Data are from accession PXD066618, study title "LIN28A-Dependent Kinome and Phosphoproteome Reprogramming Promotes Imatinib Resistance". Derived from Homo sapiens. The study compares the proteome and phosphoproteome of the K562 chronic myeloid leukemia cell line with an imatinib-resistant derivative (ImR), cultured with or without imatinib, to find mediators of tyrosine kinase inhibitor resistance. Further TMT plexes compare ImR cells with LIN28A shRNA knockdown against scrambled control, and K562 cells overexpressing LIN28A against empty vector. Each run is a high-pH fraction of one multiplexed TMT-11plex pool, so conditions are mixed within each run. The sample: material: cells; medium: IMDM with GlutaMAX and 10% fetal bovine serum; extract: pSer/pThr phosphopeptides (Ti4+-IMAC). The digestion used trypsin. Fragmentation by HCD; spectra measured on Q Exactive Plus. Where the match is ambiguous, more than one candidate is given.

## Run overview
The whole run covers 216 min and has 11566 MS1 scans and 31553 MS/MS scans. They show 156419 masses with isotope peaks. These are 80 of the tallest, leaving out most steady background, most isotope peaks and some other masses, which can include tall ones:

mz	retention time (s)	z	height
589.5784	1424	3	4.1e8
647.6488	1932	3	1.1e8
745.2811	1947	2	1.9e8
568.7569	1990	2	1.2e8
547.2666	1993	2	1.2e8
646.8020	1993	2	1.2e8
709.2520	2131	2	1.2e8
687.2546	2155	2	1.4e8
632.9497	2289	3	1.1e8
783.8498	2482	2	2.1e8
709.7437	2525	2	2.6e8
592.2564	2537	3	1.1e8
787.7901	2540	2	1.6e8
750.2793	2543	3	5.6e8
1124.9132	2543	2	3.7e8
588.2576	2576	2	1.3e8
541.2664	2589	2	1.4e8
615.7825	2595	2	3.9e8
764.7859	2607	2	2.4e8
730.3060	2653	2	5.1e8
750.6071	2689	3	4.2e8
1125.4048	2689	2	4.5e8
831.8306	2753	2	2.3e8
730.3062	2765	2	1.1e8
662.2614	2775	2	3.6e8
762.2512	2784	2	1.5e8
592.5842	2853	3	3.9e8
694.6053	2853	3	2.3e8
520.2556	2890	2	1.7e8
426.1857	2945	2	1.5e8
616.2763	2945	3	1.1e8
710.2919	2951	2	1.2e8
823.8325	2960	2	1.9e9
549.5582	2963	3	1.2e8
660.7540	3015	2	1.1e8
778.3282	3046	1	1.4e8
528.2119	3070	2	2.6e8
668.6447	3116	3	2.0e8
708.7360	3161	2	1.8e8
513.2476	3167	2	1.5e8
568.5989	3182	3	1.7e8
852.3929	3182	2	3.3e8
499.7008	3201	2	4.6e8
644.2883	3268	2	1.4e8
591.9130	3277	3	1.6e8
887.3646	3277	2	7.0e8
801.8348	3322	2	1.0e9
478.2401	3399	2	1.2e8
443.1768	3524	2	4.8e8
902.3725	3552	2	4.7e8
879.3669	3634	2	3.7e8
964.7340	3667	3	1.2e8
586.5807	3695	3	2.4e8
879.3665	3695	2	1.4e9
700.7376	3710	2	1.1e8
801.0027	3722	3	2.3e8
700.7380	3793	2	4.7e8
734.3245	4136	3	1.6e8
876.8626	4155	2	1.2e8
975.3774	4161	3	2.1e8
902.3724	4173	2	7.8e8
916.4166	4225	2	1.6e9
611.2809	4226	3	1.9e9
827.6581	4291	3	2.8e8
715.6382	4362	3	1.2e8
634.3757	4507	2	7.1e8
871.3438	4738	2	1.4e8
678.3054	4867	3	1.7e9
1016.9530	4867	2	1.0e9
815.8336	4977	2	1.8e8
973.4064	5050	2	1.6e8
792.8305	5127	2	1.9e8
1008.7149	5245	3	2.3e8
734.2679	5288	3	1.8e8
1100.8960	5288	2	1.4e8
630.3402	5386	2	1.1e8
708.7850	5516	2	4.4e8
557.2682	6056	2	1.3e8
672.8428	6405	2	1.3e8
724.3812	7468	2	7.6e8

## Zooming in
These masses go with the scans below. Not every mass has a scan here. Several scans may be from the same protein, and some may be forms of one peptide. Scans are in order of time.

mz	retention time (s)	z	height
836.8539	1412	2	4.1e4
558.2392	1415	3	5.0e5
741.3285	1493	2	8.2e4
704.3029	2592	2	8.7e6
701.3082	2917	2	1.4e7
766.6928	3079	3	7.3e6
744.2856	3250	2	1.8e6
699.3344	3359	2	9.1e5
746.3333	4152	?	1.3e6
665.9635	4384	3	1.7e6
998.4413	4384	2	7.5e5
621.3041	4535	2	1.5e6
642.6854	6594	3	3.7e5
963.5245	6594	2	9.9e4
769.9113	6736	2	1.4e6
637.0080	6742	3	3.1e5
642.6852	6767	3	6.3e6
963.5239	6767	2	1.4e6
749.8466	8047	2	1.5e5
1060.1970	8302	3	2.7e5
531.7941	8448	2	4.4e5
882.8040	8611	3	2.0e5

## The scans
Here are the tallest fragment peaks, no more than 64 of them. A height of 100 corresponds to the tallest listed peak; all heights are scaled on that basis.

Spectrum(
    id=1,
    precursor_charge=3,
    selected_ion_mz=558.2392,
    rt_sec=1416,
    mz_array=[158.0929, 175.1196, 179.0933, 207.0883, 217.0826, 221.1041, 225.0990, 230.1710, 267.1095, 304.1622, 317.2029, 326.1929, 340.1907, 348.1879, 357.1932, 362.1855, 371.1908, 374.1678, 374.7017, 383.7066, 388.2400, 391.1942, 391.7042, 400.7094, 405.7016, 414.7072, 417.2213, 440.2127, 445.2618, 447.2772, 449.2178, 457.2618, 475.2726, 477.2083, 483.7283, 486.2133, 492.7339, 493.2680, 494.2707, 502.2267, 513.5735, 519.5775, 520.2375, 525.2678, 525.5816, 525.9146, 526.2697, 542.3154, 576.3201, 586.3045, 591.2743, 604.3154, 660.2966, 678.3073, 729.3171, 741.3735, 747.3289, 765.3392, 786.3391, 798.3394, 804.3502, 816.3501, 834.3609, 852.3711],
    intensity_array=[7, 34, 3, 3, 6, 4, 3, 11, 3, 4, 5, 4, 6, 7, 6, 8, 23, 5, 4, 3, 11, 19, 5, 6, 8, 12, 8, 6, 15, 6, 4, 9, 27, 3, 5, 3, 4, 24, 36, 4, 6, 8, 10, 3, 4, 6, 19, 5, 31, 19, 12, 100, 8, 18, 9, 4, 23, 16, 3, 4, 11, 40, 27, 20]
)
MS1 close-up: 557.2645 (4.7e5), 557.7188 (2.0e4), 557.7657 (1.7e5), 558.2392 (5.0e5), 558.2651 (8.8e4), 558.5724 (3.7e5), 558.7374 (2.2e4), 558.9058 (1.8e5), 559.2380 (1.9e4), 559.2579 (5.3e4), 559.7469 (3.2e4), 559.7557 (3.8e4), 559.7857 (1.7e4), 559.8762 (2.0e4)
Ion assignments:
y(1)-NH3: 158.0929
y(1): 175.1196
SE internal: 217.0826
intact tag: 230.1710
EH internal: 267.1095
y(2): 304.1622
b(1): 317.2029
b(5)-H2O 2+: 362.1855
b(5) 2+: 371.1908
y(3)-NH3: 374.1678
b(2): 388.2400
y(3): 391.1942
b(6)-H3PO4 2+: 405.7016
a(3): 447.2772
b(7)-H3PO4 2+: 449.2178
b(3)-H2O: 457.2618
b(3): 475.2726
y(9)-H3PO4 2+: 486.2133
b(8)-H3PO4 2+: 492.7339
y(4)-H2O: 502.2267
y(4): 520.2375
prec-H3PO4 3+: 525.5816
prec-H3PO4 3+ iso1: 525.9146
a(4): 576.3201
b(4)-H2O: 586.3045
y(5): 591.2743
b(4): 604.3154
y(6)-H2O: 660.2966
y(6): 678.3073
b(5): 741.3735
y(7)-H2O: 747.3289
y(7): 765.3392
y(8)-H3PO4: 834.3609
Peptide: [TMT6plex]-SASEHS[Phospho]SSAESER (fairly confident, 95%)

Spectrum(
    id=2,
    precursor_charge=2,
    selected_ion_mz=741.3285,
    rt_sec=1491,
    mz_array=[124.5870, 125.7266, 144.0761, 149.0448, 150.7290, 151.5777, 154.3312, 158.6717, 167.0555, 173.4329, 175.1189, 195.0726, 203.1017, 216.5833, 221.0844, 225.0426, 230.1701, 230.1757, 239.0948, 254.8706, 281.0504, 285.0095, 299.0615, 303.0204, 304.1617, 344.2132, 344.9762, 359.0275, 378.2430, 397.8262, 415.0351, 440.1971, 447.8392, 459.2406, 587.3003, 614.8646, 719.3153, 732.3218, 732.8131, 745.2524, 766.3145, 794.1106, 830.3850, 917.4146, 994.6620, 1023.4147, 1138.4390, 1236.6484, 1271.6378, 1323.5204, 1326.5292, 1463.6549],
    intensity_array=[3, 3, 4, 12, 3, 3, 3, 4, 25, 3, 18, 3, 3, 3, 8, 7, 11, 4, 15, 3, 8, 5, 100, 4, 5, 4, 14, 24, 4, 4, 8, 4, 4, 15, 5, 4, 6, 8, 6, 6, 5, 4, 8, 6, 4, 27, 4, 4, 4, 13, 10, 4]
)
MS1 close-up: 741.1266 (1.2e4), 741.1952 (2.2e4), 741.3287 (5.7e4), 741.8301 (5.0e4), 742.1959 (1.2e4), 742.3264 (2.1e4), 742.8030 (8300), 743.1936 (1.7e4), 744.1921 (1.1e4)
Ion assignments:
y(1): 175.1189
intact tag: 230.1701
y(2): 304.1617
b(1): 344.2132
b(2): 459.2406
b(4): 587.3003
prec-H2O 2+: 732.3218
prec-NH3 2+: 732.8131
y(6): 766.3145
b(6): 830.3850
b(7): 917.4146
y(9): 1023.4147
y(10): 1138.4390
Peptide: [TMT6plex]-NDGAENSC[Carbamidomethyl]TER (confident, 99%)

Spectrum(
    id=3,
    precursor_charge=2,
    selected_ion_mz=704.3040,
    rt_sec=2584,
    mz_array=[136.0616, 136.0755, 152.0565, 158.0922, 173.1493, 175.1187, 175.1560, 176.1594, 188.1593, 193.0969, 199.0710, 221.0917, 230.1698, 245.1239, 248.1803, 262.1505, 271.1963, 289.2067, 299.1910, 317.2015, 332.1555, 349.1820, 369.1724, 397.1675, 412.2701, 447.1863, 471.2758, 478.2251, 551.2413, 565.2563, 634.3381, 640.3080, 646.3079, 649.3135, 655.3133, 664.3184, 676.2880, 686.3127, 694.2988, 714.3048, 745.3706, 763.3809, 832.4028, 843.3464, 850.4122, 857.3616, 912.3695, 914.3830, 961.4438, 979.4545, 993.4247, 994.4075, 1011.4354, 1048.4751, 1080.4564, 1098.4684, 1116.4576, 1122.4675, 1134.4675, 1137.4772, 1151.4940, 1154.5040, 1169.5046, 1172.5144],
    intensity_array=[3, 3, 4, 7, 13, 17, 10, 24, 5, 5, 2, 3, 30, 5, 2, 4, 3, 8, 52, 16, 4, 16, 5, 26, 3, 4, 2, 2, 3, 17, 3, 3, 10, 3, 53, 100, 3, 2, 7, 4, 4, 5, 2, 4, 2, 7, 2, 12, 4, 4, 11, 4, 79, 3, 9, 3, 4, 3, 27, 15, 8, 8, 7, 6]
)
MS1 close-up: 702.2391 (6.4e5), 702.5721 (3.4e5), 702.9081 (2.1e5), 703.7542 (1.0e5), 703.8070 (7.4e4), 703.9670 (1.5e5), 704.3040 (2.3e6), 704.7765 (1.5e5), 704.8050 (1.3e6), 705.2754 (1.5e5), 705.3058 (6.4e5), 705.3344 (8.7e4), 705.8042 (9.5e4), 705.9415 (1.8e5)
Ion assignments:
Y immonium: 136.0755
y(1)-NH3: 158.0922
y(1): 175.1187
GY-CO internal: 193.0969
GY internal: 221.0917
intact tag: 230.1698
y(2)-NH3: 245.1239
y(2): 262.1505
y(3)-NH3: 332.1555
y(3): 349.1820
a(1): 369.1724
b(1): 397.1675
PGYE internal: 447.1863
y(4): 478.2251
b(3): 551.2413
y(5): 565.2563
prec-H3PO4 2+: 655.3133
y(6)-H2O: 676.2880
a(4): 686.3127
y(6): 694.2988
b(4): 714.3048
b(5)-H3PO4: 745.3706
b(6)-H3PO4: 832.4028
b(5): 843.3464
y(7): 857.3616
b(6)-H2O: 912.3695
y(8): 914.3830
b(7)-H3PO4: 961.4438
y(9)-H2O: 993.4247
y(9)-NH3: 994.4075
y(9): 1011.4354
b(8)-H3PO4: 1048.4751
Peptide: [TMT6plex]-S[Phospho]PGYESESSR (confident, 99%)

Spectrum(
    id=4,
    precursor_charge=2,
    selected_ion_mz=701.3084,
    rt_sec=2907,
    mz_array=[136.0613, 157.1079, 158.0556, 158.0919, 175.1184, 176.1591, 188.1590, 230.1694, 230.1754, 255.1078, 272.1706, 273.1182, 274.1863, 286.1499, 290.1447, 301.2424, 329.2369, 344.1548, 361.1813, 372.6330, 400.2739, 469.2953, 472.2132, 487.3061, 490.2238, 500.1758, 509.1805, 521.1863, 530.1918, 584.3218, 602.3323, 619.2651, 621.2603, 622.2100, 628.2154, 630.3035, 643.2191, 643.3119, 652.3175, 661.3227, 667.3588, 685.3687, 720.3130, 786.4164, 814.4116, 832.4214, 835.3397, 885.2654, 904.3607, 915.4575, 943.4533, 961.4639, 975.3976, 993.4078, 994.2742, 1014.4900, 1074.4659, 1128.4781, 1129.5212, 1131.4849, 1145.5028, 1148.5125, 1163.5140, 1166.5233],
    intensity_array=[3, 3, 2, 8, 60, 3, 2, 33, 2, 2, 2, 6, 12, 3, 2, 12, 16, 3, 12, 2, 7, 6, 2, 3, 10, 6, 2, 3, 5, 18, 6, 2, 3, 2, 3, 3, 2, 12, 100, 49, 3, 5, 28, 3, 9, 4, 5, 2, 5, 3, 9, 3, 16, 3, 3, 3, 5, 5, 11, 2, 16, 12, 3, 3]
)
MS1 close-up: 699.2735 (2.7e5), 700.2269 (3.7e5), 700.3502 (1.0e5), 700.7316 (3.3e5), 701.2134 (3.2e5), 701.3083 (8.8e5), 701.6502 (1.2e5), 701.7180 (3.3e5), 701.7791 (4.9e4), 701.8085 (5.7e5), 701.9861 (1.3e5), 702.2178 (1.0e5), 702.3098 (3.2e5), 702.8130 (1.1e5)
Ion assignments:
y(1)-H2O: 157.1079
y(1)-NH3: 158.0919
y(1): 175.1184
intact tag: 230.1694
y(2)-NH3: 273.1182
y(2): 290.1447
a(1): 301.2424
b(1): 329.2369
y(3)-NH3: 344.1548
y(3): 361.1813
b(2): 400.2739
b(3)-H3PO4: 469.2953
y(4)-H2O: 472.2132
y(4): 490.2238
b(4)-H3PO4: 584.3218
y(5): 619.2651
prec-H3PO4 2+: 652.3175
b(5)-H3PO4: 685.3687
y(6): 720.3130
b(6)-H3PO4: 814.4116
y(7): 835.3397
y(8)-H3PO4: 904.3607
b(7)-H3PO4: 943.4533
y(9)-H3PO4: 975.3976
b(8)-H3PO4: 1014.4900
b(9)-H3PO4: 1129.5212
Peptide: [TMT6plex]-VAS[Phospho]DTEEADR (confident, 99%)

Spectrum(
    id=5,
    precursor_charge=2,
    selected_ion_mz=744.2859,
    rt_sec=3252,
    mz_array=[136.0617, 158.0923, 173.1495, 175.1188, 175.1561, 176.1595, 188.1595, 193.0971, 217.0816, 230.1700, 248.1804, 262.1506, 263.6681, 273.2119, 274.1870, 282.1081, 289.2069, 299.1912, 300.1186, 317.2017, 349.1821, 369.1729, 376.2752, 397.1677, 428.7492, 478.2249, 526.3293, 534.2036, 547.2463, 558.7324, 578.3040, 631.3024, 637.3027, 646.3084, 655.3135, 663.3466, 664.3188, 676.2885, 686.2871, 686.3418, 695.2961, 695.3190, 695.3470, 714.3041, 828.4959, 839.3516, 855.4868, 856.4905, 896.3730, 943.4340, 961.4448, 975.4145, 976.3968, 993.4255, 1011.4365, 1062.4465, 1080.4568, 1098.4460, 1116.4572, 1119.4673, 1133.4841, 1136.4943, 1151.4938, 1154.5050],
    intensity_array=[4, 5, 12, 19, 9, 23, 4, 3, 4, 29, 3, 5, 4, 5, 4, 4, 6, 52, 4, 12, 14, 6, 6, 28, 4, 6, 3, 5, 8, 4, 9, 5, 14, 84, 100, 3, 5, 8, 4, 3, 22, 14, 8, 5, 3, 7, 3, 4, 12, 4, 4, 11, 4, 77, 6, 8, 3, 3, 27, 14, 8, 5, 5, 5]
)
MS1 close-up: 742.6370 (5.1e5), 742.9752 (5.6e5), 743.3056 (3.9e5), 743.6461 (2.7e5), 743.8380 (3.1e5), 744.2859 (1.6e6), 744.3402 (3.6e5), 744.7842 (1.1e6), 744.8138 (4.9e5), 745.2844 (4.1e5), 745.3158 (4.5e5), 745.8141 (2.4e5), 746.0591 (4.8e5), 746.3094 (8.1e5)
Against scan 3, this peptide measures about 79.96 Da heavier. Shared peaks include scan 3's b(1), b(4), y(1), y(2), y(3) and y(4).
Ion assignments:
y(1)-NH3: 158.0923
y(1): 175.1188
intact tag: 230.1700
y(2): 262.1506
y(3): 349.1821
a(1): 369.1729
b(1): 397.1677
y(4): 478.2249
y(5)-H3PO4: 547.2463
y(6)-H3PO4: 676.2885
prec-H3PO4 2+: 695.2961
b(4): 714.3041
y(7)-H3PO4: 839.3516
y(8)-H3PO4: 896.3730
y(9)-H3PO4: 993.4255
Peptide: [TMT6plex]-S[Phospho]PGYES[Phospho]ESSR (confident, 98%)

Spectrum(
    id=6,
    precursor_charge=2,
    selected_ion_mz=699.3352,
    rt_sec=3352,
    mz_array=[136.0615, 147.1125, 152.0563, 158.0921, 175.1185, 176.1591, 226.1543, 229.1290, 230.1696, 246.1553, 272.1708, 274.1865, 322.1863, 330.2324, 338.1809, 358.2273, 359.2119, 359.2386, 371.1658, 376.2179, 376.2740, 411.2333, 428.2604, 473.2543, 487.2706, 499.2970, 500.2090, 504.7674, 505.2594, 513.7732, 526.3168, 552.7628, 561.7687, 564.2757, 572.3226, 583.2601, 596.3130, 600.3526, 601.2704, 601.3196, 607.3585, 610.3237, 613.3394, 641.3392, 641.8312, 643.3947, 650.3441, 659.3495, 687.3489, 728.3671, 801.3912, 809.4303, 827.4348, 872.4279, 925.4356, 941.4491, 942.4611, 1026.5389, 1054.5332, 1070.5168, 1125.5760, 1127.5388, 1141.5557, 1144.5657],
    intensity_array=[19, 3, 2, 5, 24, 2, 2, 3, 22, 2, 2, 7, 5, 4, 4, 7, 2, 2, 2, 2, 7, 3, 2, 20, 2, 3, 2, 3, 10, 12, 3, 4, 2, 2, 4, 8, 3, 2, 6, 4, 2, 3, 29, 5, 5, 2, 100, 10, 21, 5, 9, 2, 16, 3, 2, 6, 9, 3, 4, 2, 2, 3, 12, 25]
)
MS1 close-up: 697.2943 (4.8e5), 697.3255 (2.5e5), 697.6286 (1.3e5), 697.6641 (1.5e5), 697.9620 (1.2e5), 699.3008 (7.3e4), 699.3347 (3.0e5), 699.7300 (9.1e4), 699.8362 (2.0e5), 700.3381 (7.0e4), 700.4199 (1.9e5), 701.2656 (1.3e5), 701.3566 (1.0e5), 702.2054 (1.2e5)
Ion assignments:
y(1)-NH3: 158.0921
y(1): 175.1185
y(2)-NH3: 229.1290
intact tag: 230.1696
y(2): 246.1553
a(1): 330.2324
b(1): 358.2273
y(3): 359.2386
y(4)-H3PO4: 428.2604
b(2): 473.2543
y(5)-H3PO4: 499.2970
b(3): 572.3226
y(6)-H3PO4: 613.3394
prec-H3PO4 2+: 650.3441
a(4): 659.3495
b(4): 687.3489
y(7)-H3PO4: 728.3671
b(5): 801.3912
y(8)-H3PO4: 827.4348
b(6): 872.4279
b(7)-H3PO4: 941.4491
y(9)-H3PO4: 942.4611
b(8)-H3PO4: 1054.5332
b(9)-H3PO4: 1125.5760
Peptide: [TMT6plex]-QDVDNAS[Phospho]LAR (confident, 99%)

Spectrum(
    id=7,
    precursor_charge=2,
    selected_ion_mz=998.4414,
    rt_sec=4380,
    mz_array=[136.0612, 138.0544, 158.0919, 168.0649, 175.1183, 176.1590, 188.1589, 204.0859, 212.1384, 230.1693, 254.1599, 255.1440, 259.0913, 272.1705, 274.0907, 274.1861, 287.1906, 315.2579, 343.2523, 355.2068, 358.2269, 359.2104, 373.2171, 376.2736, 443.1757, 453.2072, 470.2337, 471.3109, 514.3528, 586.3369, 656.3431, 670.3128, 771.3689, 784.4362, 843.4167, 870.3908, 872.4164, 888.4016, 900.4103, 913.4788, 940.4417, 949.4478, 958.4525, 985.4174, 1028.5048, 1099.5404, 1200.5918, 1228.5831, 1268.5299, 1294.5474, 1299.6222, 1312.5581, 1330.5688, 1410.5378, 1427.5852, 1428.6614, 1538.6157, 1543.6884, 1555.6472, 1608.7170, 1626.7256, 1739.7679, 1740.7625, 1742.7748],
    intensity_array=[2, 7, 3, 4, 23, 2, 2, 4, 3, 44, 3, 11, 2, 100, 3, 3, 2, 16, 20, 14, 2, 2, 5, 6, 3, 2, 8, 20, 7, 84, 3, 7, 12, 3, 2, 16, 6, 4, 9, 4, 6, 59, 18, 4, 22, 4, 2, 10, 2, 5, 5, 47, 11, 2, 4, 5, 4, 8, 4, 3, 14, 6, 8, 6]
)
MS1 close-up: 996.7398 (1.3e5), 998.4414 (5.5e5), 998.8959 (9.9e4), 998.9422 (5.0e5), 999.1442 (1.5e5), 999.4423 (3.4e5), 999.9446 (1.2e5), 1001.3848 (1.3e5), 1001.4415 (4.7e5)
Ion assignments:
y(1)-NH3: 158.0919
y(1): 175.1183
intact tag: 230.1693
y(2)-H2O: 254.1599
y(2)-NH3: 255.1440
y(2): 272.1705
a(1): 315.2579
b(1): 343.2523
y(3)-H3PO4: 355.2068
DPTE internal: 443.1757
y(4)-H3PO4: 470.2337
b(2): 471.3109
b(3): 586.3369
y(6)-H3PO4: 670.3128
b(5): 784.4362
y(8)-H3PO4: 870.3908
b(6): 913.4788
prec-H3PO4 2+: 949.4478
y(9)-H3PO4: 985.4174
b(7): 1028.5048
b(8): 1099.5404
a(9): 1200.5918
b(9): 1228.5831
b(10): 1299.6222
y(12)-H3PO4: 1312.5581
y(12): 1410.5378
y(13)-H3PO4: 1427.5852
b(11): 1428.6614
b(12): 1543.6884
y(14)-H3PO4: 1555.6472
b(13)-H3PO4: 1626.7256
Peptide: [TMT6plex]-IQDPTEDAEAEDT[Phospho]PR (confident, 99%)

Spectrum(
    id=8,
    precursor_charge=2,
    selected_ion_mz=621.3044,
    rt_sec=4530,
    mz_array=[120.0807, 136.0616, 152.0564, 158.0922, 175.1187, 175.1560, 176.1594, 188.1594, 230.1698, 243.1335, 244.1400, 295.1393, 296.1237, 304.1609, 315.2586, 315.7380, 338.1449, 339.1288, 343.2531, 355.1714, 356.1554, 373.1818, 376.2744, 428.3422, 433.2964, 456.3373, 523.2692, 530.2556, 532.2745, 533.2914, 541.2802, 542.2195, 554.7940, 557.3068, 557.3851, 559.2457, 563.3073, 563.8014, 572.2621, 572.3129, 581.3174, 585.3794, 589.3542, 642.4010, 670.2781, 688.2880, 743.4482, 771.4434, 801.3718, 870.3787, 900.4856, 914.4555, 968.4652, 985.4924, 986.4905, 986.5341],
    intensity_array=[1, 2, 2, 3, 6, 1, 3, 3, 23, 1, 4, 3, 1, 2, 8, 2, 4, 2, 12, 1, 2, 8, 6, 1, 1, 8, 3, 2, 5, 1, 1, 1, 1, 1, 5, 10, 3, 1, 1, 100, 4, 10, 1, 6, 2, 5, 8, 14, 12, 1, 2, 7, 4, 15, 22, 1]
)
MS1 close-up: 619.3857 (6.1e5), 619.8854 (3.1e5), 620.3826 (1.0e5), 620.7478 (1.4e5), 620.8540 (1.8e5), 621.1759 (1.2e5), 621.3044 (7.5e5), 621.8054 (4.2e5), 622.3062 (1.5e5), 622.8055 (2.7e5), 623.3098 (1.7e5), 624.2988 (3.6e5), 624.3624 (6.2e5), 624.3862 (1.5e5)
Ion assignments:
y(1)-NH3: 158.0922
y(1): 175.1187
intact tag: 230.1698
LE internal: 243.1335
y(2)-H3PO4: 244.1400
a(1): 315.2586
b(1): 343.2531
y(3)-H3PO4: 373.1818
a(2): 428.3422
b(2): 456.3373
a(3): 557.3851
y(5)-H3PO4: 559.2457
prec-H3PO4 2+: 572.3129
b(3): 585.3794
b(4): 642.4010
y(6)-H3PO4: 688.2880
a(5): 743.4482
b(5): 771.4434
y(7)-H3PO4: 801.3718
b(6): 900.4856
Peptide: [TMT6plex]-LLEGEES[Phospho]R (confident, 99%)

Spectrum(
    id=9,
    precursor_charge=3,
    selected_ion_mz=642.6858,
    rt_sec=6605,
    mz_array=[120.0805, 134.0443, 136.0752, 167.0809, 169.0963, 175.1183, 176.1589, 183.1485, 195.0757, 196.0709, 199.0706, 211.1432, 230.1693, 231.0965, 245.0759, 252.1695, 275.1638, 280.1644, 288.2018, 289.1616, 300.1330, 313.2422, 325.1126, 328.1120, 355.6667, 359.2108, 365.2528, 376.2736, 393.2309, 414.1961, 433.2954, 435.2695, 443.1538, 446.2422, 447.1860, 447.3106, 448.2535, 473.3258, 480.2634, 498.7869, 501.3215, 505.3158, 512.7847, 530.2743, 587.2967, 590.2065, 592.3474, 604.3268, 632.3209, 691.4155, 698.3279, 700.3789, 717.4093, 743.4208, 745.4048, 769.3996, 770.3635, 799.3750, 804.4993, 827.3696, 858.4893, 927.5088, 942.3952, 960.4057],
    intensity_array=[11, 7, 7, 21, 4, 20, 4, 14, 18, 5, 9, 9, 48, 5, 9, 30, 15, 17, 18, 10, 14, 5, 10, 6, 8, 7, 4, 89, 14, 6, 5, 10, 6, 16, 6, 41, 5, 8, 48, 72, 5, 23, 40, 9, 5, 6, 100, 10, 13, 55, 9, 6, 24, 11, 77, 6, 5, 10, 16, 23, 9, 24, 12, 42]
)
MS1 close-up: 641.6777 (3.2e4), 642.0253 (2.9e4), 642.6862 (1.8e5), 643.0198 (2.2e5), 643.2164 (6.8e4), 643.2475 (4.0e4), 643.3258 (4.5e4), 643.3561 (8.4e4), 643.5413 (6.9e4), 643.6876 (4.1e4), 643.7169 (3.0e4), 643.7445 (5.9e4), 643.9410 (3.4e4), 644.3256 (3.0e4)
Ion assignments:
Y immonium: 136.0752
intact tag: 230.1693
y(1): 376.2736
b(1): 393.2309
b(2): 480.2634
y(2): 505.3158
y(3): 592.3474
y(4): 691.4155
a(5): 717.4093
b(5): 745.4048
y(5): 804.4993
b(6): 858.4893
b(7)-H3PO4: 927.5088
Peptide: [TMT6plex]-YSPPAIS[Phospho]PLVSEK[TMT6plex] (confident, 99%)

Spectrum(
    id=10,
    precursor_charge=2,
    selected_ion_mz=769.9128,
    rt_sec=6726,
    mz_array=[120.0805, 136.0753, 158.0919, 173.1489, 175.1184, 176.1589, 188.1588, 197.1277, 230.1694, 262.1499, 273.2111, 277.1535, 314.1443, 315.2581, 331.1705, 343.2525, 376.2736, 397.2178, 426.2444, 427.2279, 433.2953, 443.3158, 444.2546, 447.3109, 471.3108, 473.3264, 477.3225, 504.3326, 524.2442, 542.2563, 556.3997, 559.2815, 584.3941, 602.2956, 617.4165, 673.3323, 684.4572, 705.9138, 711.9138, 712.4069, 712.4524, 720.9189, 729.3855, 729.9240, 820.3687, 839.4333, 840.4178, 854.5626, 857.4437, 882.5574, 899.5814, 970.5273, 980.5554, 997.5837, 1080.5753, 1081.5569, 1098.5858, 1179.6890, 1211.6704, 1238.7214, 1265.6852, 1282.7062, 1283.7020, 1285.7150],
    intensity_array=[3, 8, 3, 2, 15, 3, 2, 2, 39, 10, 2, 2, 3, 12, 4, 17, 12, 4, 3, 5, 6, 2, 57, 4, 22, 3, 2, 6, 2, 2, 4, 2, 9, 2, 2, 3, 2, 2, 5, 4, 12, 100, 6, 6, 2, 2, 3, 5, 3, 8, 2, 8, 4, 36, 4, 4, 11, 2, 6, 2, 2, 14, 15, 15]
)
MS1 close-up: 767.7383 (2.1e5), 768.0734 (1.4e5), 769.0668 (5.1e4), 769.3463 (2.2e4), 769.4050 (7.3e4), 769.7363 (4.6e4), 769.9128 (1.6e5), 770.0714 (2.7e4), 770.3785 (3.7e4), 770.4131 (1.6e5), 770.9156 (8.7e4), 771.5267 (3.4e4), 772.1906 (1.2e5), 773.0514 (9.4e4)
Ion assignments:
y(1)-NH3: 158.0919
y(1): 175.1184
intact tag: 230.1694
y(2): 262.1499
a(1): 315.2581
y(3)-H3PO4: 331.1705
b(1): 343.2525
QLQG internal: 427.2279
a(2): 443.3158
y(4)-H3PO4: 444.2546
b(2): 471.3108
a(3): 556.3997
y(5)-H3PO4: 559.2815
b(3): 584.3941
a(4): 684.4572
b(4): 712.4524
prec-H3PO4 2+: 720.9189
y(7)-H3PO4: 729.3855
a(6): 854.5626
y(8)-H3PO4: 857.4437
b(6): 882.5574
y(9)-H3PO4: 970.5273
b(7)-NH3: 980.5554
b(7): 997.5837
y(10)-H3PO4: 1098.5858
b(9)-H3PO4: 1179.6890
Peptide: [TMT6plex]-LQLQGLDLS[Phospho]SR (confident, 98%)

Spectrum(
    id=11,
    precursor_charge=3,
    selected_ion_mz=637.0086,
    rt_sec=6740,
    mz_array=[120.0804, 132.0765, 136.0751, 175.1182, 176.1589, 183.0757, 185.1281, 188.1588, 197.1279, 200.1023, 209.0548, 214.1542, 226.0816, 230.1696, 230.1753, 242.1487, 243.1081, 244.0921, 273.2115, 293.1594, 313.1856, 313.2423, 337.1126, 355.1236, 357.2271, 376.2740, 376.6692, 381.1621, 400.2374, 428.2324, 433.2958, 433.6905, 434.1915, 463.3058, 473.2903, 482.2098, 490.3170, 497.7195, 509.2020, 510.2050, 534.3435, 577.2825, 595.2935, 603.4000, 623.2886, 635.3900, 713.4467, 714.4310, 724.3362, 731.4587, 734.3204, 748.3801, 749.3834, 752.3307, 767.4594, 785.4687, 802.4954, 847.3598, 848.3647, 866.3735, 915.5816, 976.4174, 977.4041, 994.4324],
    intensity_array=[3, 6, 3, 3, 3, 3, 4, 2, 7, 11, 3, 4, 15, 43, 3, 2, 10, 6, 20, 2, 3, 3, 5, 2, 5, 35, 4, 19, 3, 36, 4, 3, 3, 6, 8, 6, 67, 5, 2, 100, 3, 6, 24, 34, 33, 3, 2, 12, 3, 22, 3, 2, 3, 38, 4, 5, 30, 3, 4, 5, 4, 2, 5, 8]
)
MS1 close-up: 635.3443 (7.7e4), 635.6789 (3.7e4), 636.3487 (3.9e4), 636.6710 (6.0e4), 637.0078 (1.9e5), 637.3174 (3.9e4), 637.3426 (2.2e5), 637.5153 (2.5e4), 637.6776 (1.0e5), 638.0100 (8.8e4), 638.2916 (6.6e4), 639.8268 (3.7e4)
Ion assignments:
IA internal: 185.1281
AQ internal: 200.1023
QI-CO internal: 214.1542
EN-H2O internal: 226.0816
intact tag: 230.1696
QI internal: 242.1487
NQ internal: 243.1081
EN internal: 244.0921
QIA internal: 313.1856
y(1): 376.2740
b(1): 381.1621
y(2)-NH3: 473.2903
a(2): 482.2098
y(2): 490.3170
b(2): 510.2050
a(3): 595.2935
y(3): 603.4000
b(3): 623.2886
y(4)-H2O: 713.4467
y(4)-NH3: 714.4310
a(4): 724.3362
y(4): 731.4587
b(4)-H2O: 734.3204
b(4): 752.3307
y(5)-NH3: 785.4687
y(5): 802.4954
b(5)-H2O: 848.3647
b(5): 866.3735
y(6): 915.5816
b(6)-H2O: 976.4174
b(6)-NH3: 977.4041
b(6): 994.4324
Peptide: [TMT6plex]-C[Trioxidation]ELENQIAQLNK[TMT6plex] (fairly confident, 90%)

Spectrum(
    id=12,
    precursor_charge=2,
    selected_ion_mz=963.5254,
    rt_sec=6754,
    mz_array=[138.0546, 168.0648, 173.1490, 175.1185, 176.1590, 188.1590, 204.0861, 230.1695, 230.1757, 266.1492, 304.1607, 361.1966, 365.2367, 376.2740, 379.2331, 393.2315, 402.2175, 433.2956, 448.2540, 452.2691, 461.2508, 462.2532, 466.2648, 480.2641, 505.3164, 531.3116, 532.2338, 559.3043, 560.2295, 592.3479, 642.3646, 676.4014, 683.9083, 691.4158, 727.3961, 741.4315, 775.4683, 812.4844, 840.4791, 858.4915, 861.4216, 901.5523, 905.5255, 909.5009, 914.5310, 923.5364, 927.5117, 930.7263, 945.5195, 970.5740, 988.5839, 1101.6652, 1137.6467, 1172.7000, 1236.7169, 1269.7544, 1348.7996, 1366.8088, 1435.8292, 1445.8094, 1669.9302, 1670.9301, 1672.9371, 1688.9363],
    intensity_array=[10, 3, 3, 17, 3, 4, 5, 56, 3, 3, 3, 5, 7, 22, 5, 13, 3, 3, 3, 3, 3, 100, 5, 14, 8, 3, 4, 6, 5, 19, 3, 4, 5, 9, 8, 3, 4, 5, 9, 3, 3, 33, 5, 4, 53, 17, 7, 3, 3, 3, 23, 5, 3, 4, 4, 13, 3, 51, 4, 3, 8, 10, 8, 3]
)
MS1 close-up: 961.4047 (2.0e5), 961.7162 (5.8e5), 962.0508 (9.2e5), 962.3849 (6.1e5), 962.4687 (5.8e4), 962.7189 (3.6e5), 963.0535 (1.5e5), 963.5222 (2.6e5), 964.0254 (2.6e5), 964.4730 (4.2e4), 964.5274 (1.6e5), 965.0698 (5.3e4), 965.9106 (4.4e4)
The same neutral mass as scan 9, at another charge, but 2 min later. A modification may sit on another residue here, which would move the fragments between the two sites. Shared peaks include that scan's b(1), y(1), y(2), y(3) and y(4).
Ion assignments:
intact tag: 230.1695
PPA internal: 266.1492
a(1): 365.2367
y(1): 376.2740
PPAI internal: 379.2331
b(1): 393.2315
b(2)-H3PO4: 462.2532
PPAIS internal: 466.2648
y(2): 505.3164
a(2): 532.2338
b(3)-H3PO4: 559.3043
b(2): 560.2295
y(3): 592.3479
y(11) 2+: 683.9083
y(4): 691.4158
b(5)-H3PO4: 727.3961
b(6)-H3PO4: 840.4791
y(6): 901.5523
prec-H3PO4 2+: 914.5310
b(7)-H3PO4: 927.5117
y(7)-H2O: 970.5740
y(7): 988.5839
y(8): 1101.6652
b(9)-H3PO4: 1137.6467
y(9): 1172.7000
b(10)-H3PO4: 1236.7169
y(10): 1269.7544
y(11)-H2O: 1348.7996
y(11): 1366.8088
y(12)-H3PO4: 1435.8292
Peptide: [TMT6plex]-YS[Phospho]PPAISPLVSEK[TMT6plex] (confident, 99%)

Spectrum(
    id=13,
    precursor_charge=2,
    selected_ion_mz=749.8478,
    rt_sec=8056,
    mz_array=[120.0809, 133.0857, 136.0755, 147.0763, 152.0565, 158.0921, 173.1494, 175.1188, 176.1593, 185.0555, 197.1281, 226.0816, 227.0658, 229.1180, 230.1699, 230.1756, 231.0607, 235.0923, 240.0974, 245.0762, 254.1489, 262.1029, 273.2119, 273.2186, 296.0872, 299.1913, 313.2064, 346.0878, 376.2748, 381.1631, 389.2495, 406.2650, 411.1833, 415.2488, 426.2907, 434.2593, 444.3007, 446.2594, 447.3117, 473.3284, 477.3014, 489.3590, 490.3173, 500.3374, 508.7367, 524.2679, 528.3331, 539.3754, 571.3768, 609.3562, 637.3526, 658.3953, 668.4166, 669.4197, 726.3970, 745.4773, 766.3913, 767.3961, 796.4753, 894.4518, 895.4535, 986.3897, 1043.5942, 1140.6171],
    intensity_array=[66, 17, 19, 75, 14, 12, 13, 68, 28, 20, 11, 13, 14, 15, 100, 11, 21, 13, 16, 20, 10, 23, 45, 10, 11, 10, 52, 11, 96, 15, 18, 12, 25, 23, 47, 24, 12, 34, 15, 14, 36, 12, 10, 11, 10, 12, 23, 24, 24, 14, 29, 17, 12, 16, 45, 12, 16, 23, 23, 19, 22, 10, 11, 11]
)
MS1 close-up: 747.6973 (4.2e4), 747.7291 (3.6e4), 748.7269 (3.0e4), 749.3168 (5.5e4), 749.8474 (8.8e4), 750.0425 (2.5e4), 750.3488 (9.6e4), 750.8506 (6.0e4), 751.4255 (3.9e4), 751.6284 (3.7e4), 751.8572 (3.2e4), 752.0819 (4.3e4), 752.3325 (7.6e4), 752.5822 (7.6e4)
Ion assignments:
y(1): 147.0763
intact tag: 230.1699
y(2)-NH3: 245.0762
y(2): 262.1029
DDD internal: 346.0878
b(1): 411.1833
b(2)-H3PO4: 426.2907
b(2): 524.2679
b(3)-H3PO4: 539.3754
a(3): 609.3562
b(3): 637.3526
b(4)-H3PO4: 668.4166
b(4): 766.3913
b(5)-H3PO4: 796.4753
b(5): 894.4518
Peptide: [TMT6plex]-T[Phospho]LLEQLDDDQ (confident, 99%)

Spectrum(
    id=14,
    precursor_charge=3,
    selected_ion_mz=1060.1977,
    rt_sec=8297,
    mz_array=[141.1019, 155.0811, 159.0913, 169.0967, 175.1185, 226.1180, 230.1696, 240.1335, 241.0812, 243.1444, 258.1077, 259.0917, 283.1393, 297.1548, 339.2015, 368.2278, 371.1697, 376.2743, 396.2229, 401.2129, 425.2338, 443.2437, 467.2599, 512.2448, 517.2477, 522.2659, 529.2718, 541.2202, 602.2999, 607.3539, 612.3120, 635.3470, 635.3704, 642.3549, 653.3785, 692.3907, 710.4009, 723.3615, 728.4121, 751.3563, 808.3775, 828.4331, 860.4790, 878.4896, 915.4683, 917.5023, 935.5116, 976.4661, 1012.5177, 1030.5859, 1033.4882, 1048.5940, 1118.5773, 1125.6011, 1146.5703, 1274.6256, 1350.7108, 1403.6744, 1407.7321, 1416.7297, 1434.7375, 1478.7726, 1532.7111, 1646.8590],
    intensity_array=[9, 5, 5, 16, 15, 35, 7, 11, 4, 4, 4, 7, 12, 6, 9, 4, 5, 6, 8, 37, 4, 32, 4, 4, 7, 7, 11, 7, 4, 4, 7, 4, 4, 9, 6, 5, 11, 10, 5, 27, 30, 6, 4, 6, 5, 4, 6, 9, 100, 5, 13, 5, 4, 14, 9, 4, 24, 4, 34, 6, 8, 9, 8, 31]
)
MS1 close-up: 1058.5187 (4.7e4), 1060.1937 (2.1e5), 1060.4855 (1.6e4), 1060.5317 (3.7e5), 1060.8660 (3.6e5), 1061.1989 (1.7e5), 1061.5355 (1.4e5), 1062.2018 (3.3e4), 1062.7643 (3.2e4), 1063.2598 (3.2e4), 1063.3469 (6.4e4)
Ion assignments:
PA-CO internal: 141.1019
GP internal: 155.0811
W immonium: 159.0913
PA internal: 169.0967
y(1): 175.1185
PQ internal: 226.1180
intact tag: 230.1696
PAA internal: 240.1335
EE-H2O internal: 241.0812
GAE internal: 258.1077
EE internal: 259.0917
GPQ internal: 283.1393
PAAG internal: 297.1548
PQL internal: 339.2015
PSW internal: 371.1697
GPQL internal: 396.2229
y(3): 401.2129
b(3)-H3PO4: 443.2437
PAGLGA internal: 467.2599
y(4)-NH3: 512.2448
PAAGPQ internal: 522.2659
y(4): 529.2718
b(3): 541.2202
PSWLQ internal: 612.3120
y(5): 642.3549
b(5)-H3PO4: 653.3785
b(6)-H3PO4: 710.4009
a(5): 723.3615
b(5): 751.3563
b(6): 808.3775
y(6): 828.4331
b(8)-H3PO4: 878.4896
y(7): 915.4683
b(9)-H3PO4: 935.5116
b(8): 976.4661
y(8): 1012.5177
b(9): 1033.4882
b(10)-H3PO4: 1048.5940
a(10): 1118.5773
y(9): 1125.6011
b(10): 1146.5703
b(12): 1274.6256
y(11): 1350.7108
b(13): 1403.6744
y(12): 1407.7321
b(14)-H3PO4: 1434.7375
y(13): 1478.7726
b(14): 1532.7111
y(15): 1646.8590
Peptide: [TMT6plex]-GSS[Phospho]PLGPAGLGAEEPAAGPQLPSWLQPER (leaning, 80%) or [TMT6plex]-GS[Phospho]SPLGPAGLGAEEPAAGPQLPSWLQPER (doubtful, 15%)
Positional isomers that this scan does not fully resolve.

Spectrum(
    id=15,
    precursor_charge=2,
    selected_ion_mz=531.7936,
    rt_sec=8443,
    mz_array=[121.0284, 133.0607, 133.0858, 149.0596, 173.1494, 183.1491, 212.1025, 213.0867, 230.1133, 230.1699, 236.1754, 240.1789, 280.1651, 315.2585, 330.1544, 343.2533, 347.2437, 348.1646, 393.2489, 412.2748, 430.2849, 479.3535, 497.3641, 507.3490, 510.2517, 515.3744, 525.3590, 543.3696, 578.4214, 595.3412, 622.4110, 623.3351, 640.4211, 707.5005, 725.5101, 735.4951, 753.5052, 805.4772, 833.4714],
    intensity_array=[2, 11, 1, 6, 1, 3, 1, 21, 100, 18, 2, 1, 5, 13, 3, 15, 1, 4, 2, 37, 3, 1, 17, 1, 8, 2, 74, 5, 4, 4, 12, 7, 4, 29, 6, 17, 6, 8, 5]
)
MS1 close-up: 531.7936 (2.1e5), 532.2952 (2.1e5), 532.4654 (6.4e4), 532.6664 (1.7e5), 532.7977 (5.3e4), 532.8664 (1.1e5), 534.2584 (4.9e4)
Ion assignments:
y(1): 133.0607
y(2)-H2O: 212.1025
y(2)-NH3: 213.0867
y(2): 230.1133
intact tag: 230.1699
a(1): 315.2585
b(1): 343.2533
b(2)-H3PO4: 412.2748
b(2): 510.2517
b(3)-H3PO4: 525.3590
a(3): 595.3412
b(4)-H3PO4: 622.4110
b(3): 623.3351
b(5)-H3PO4: 735.4951
a(5): 805.4772
b(5): 833.4714
Peptide: [TMT6plex]-IS[Phospho]LPLPN (tentative, 50%) or [TMT6plex]-LS[Phospho]LPLPN (tentative, 50%)
I/L variants: identical fragment masses.

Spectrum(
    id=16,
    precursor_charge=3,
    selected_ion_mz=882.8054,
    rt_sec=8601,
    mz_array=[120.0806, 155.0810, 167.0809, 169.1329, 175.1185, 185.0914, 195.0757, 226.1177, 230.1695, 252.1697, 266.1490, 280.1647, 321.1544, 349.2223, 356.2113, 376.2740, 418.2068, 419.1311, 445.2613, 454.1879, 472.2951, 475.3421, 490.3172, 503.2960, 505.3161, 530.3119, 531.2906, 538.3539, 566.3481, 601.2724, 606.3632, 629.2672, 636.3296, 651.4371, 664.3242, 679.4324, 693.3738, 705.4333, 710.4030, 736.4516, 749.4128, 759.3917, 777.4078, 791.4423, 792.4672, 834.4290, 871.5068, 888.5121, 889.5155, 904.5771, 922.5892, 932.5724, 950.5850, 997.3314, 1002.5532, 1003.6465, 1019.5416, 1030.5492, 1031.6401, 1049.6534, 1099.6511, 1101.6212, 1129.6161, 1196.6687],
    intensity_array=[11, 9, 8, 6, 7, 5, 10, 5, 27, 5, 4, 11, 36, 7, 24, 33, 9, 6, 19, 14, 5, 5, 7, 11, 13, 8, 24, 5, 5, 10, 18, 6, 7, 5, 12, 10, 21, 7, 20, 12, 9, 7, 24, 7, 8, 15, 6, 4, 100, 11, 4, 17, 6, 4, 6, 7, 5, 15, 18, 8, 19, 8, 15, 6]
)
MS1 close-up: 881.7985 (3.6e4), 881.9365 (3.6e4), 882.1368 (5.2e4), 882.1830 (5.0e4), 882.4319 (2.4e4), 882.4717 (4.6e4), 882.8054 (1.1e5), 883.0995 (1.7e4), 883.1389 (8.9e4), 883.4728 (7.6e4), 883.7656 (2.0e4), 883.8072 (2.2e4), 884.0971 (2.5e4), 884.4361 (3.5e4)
Ion assignments:
GP internal: 155.0810
PS-H2O internal: 167.0809
PS internal: 185.0914
intact tag: 230.1695
b(2)-H3PO4: 356.2113
y(1): 376.2740
PGPS[Phospho] internal: 419.1311
y(6) 2+: 445.2613
b(2): 454.1879
y(2): 505.3161
b(4)-H3PO4: 566.3481
y(3): 606.3632
PGPS[Phospho]PI internal: 629.2672
a(4): 636.3296
b(4): 664.3242
b(5)-H3PO4: 679.4324
y(4): 705.4333
y(12)-H3PO4 2+: 710.4030
b(6)-H3PO4: 736.4516
a(5): 749.4128
y(12) 2+: 759.3917
b(5): 777.4078
y(5): 792.4672
b(6): 834.4290
y(6)-H2O: 871.5068
y(6): 889.5155
b(8)-H3PO4: 932.5724
a(8): 1002.5532
b(8): 1030.5492
b(9)-H3PO4: 1031.6401
y(8): 1099.6511
a(9): 1101.6212
b(9): 1129.6161
Peptide: [TMT6plex]-GS[Phospho]PLLGPVVPGPS[Phospho]PIPSVTEK[TMT6plex] (confident, 99%)

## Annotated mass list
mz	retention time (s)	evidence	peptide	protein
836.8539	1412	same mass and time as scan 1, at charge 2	[TMT6plex]-SASEHS[Phospho]SSAESER	PRPF40A
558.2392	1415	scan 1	[TMT6plex]-SASEHS[Phospho]SSAESER	PRPF40A
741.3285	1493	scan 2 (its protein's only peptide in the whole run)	[TMT6plex]-NDGAENSC[Carbamidomethyl]TER	GTF3C5 (rests on one peptide)
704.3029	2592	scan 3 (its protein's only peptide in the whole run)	[TMT6plex]-S[Phospho]PGYESESSR	ZNF768 (rests on one peptide)
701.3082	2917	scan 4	[TMT6plex]-VAS[Phospho]DTEEADR	RERE
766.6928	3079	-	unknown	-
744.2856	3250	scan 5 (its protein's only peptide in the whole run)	[TMT6plex]-S[Phospho]PGYES[Phospho]ESSR	ZNF768 (rests on one peptide)
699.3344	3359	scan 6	[TMT6plex]-QDVDNAS[Phospho]LAR	VIM
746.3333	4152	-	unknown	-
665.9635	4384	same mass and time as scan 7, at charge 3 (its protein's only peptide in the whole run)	[TMT6plex]-IQDPTEDAEAEDT[Phospho]PR	NSD2 (rests on one peptide)
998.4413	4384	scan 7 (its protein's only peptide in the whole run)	[TMT6plex]-IQDPTEDAEAEDT[Phospho]PR	NSD2 (rests on one peptide)
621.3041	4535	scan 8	[TMT6plex]-LLEGEES[Phospho]R	VIM (or a close relative)
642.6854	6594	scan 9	[TMT6plex]-YSPPAIS[Phospho]PLVSEK[TMT6plex]	USP10
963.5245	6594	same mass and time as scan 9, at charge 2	[TMT6plex]-YSPPAIS[Phospho]PLVSEK[TMT6plex]	USP10
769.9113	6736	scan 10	[TMT6plex]-LQLQGLDLS[Phospho]SR	CENPF
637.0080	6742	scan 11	[TMT6plex]-C[Trioxidation]ELENQIAQLNK[TMT6plex]	CENPF
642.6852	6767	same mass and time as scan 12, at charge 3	[TMT6plex]-YS[Phospho]PPAISPLVSEK[TMT6plex]	USP10
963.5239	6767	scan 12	[TMT6plex]-YS[Phospho]PPAISPLVSEK[TMT6plex]	USP10
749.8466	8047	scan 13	[TMT6plex]-T[Phospho]LLEQLDDDQ	PRPF40A
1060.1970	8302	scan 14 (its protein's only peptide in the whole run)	[TMT6plex]-GSS[Phospho]PLGPAGLGAEEPAAGPQLPSWLQPER (site uncertain)	OIP5 (rests on one peptide)
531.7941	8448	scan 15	[TMT6plex]-IS[Phospho]LPLPN (I or L uncertain)	VIM (or a close relative)
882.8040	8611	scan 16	[TMT6plex]-GS[Phospho]PLLGPVVPGPS[Phospho]PIPSVTEK[TMT6plex]	CENPF

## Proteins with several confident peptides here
- Scans 1 and 13: 2 peptides of Pre-mRNA-processing factor 40 homolog A (PRPF40A, O75400). These scans cover residues 852-864 and 948-957 of its 957 residues.
- Scans 6, 8 and 15: 3 peptides of Vimentin (VIM, P08670). These scans cover residues 208-217 and 403-417 of its 466 residues. 2 of the peptides could also come from a close relative.
- Scans 10, 11 and 16: 3 peptides of Centromere protein F (CENPF, P49454). These scans cover residues 1643-1653, 2052-2063 and 2899-2919 of its 3114 residues.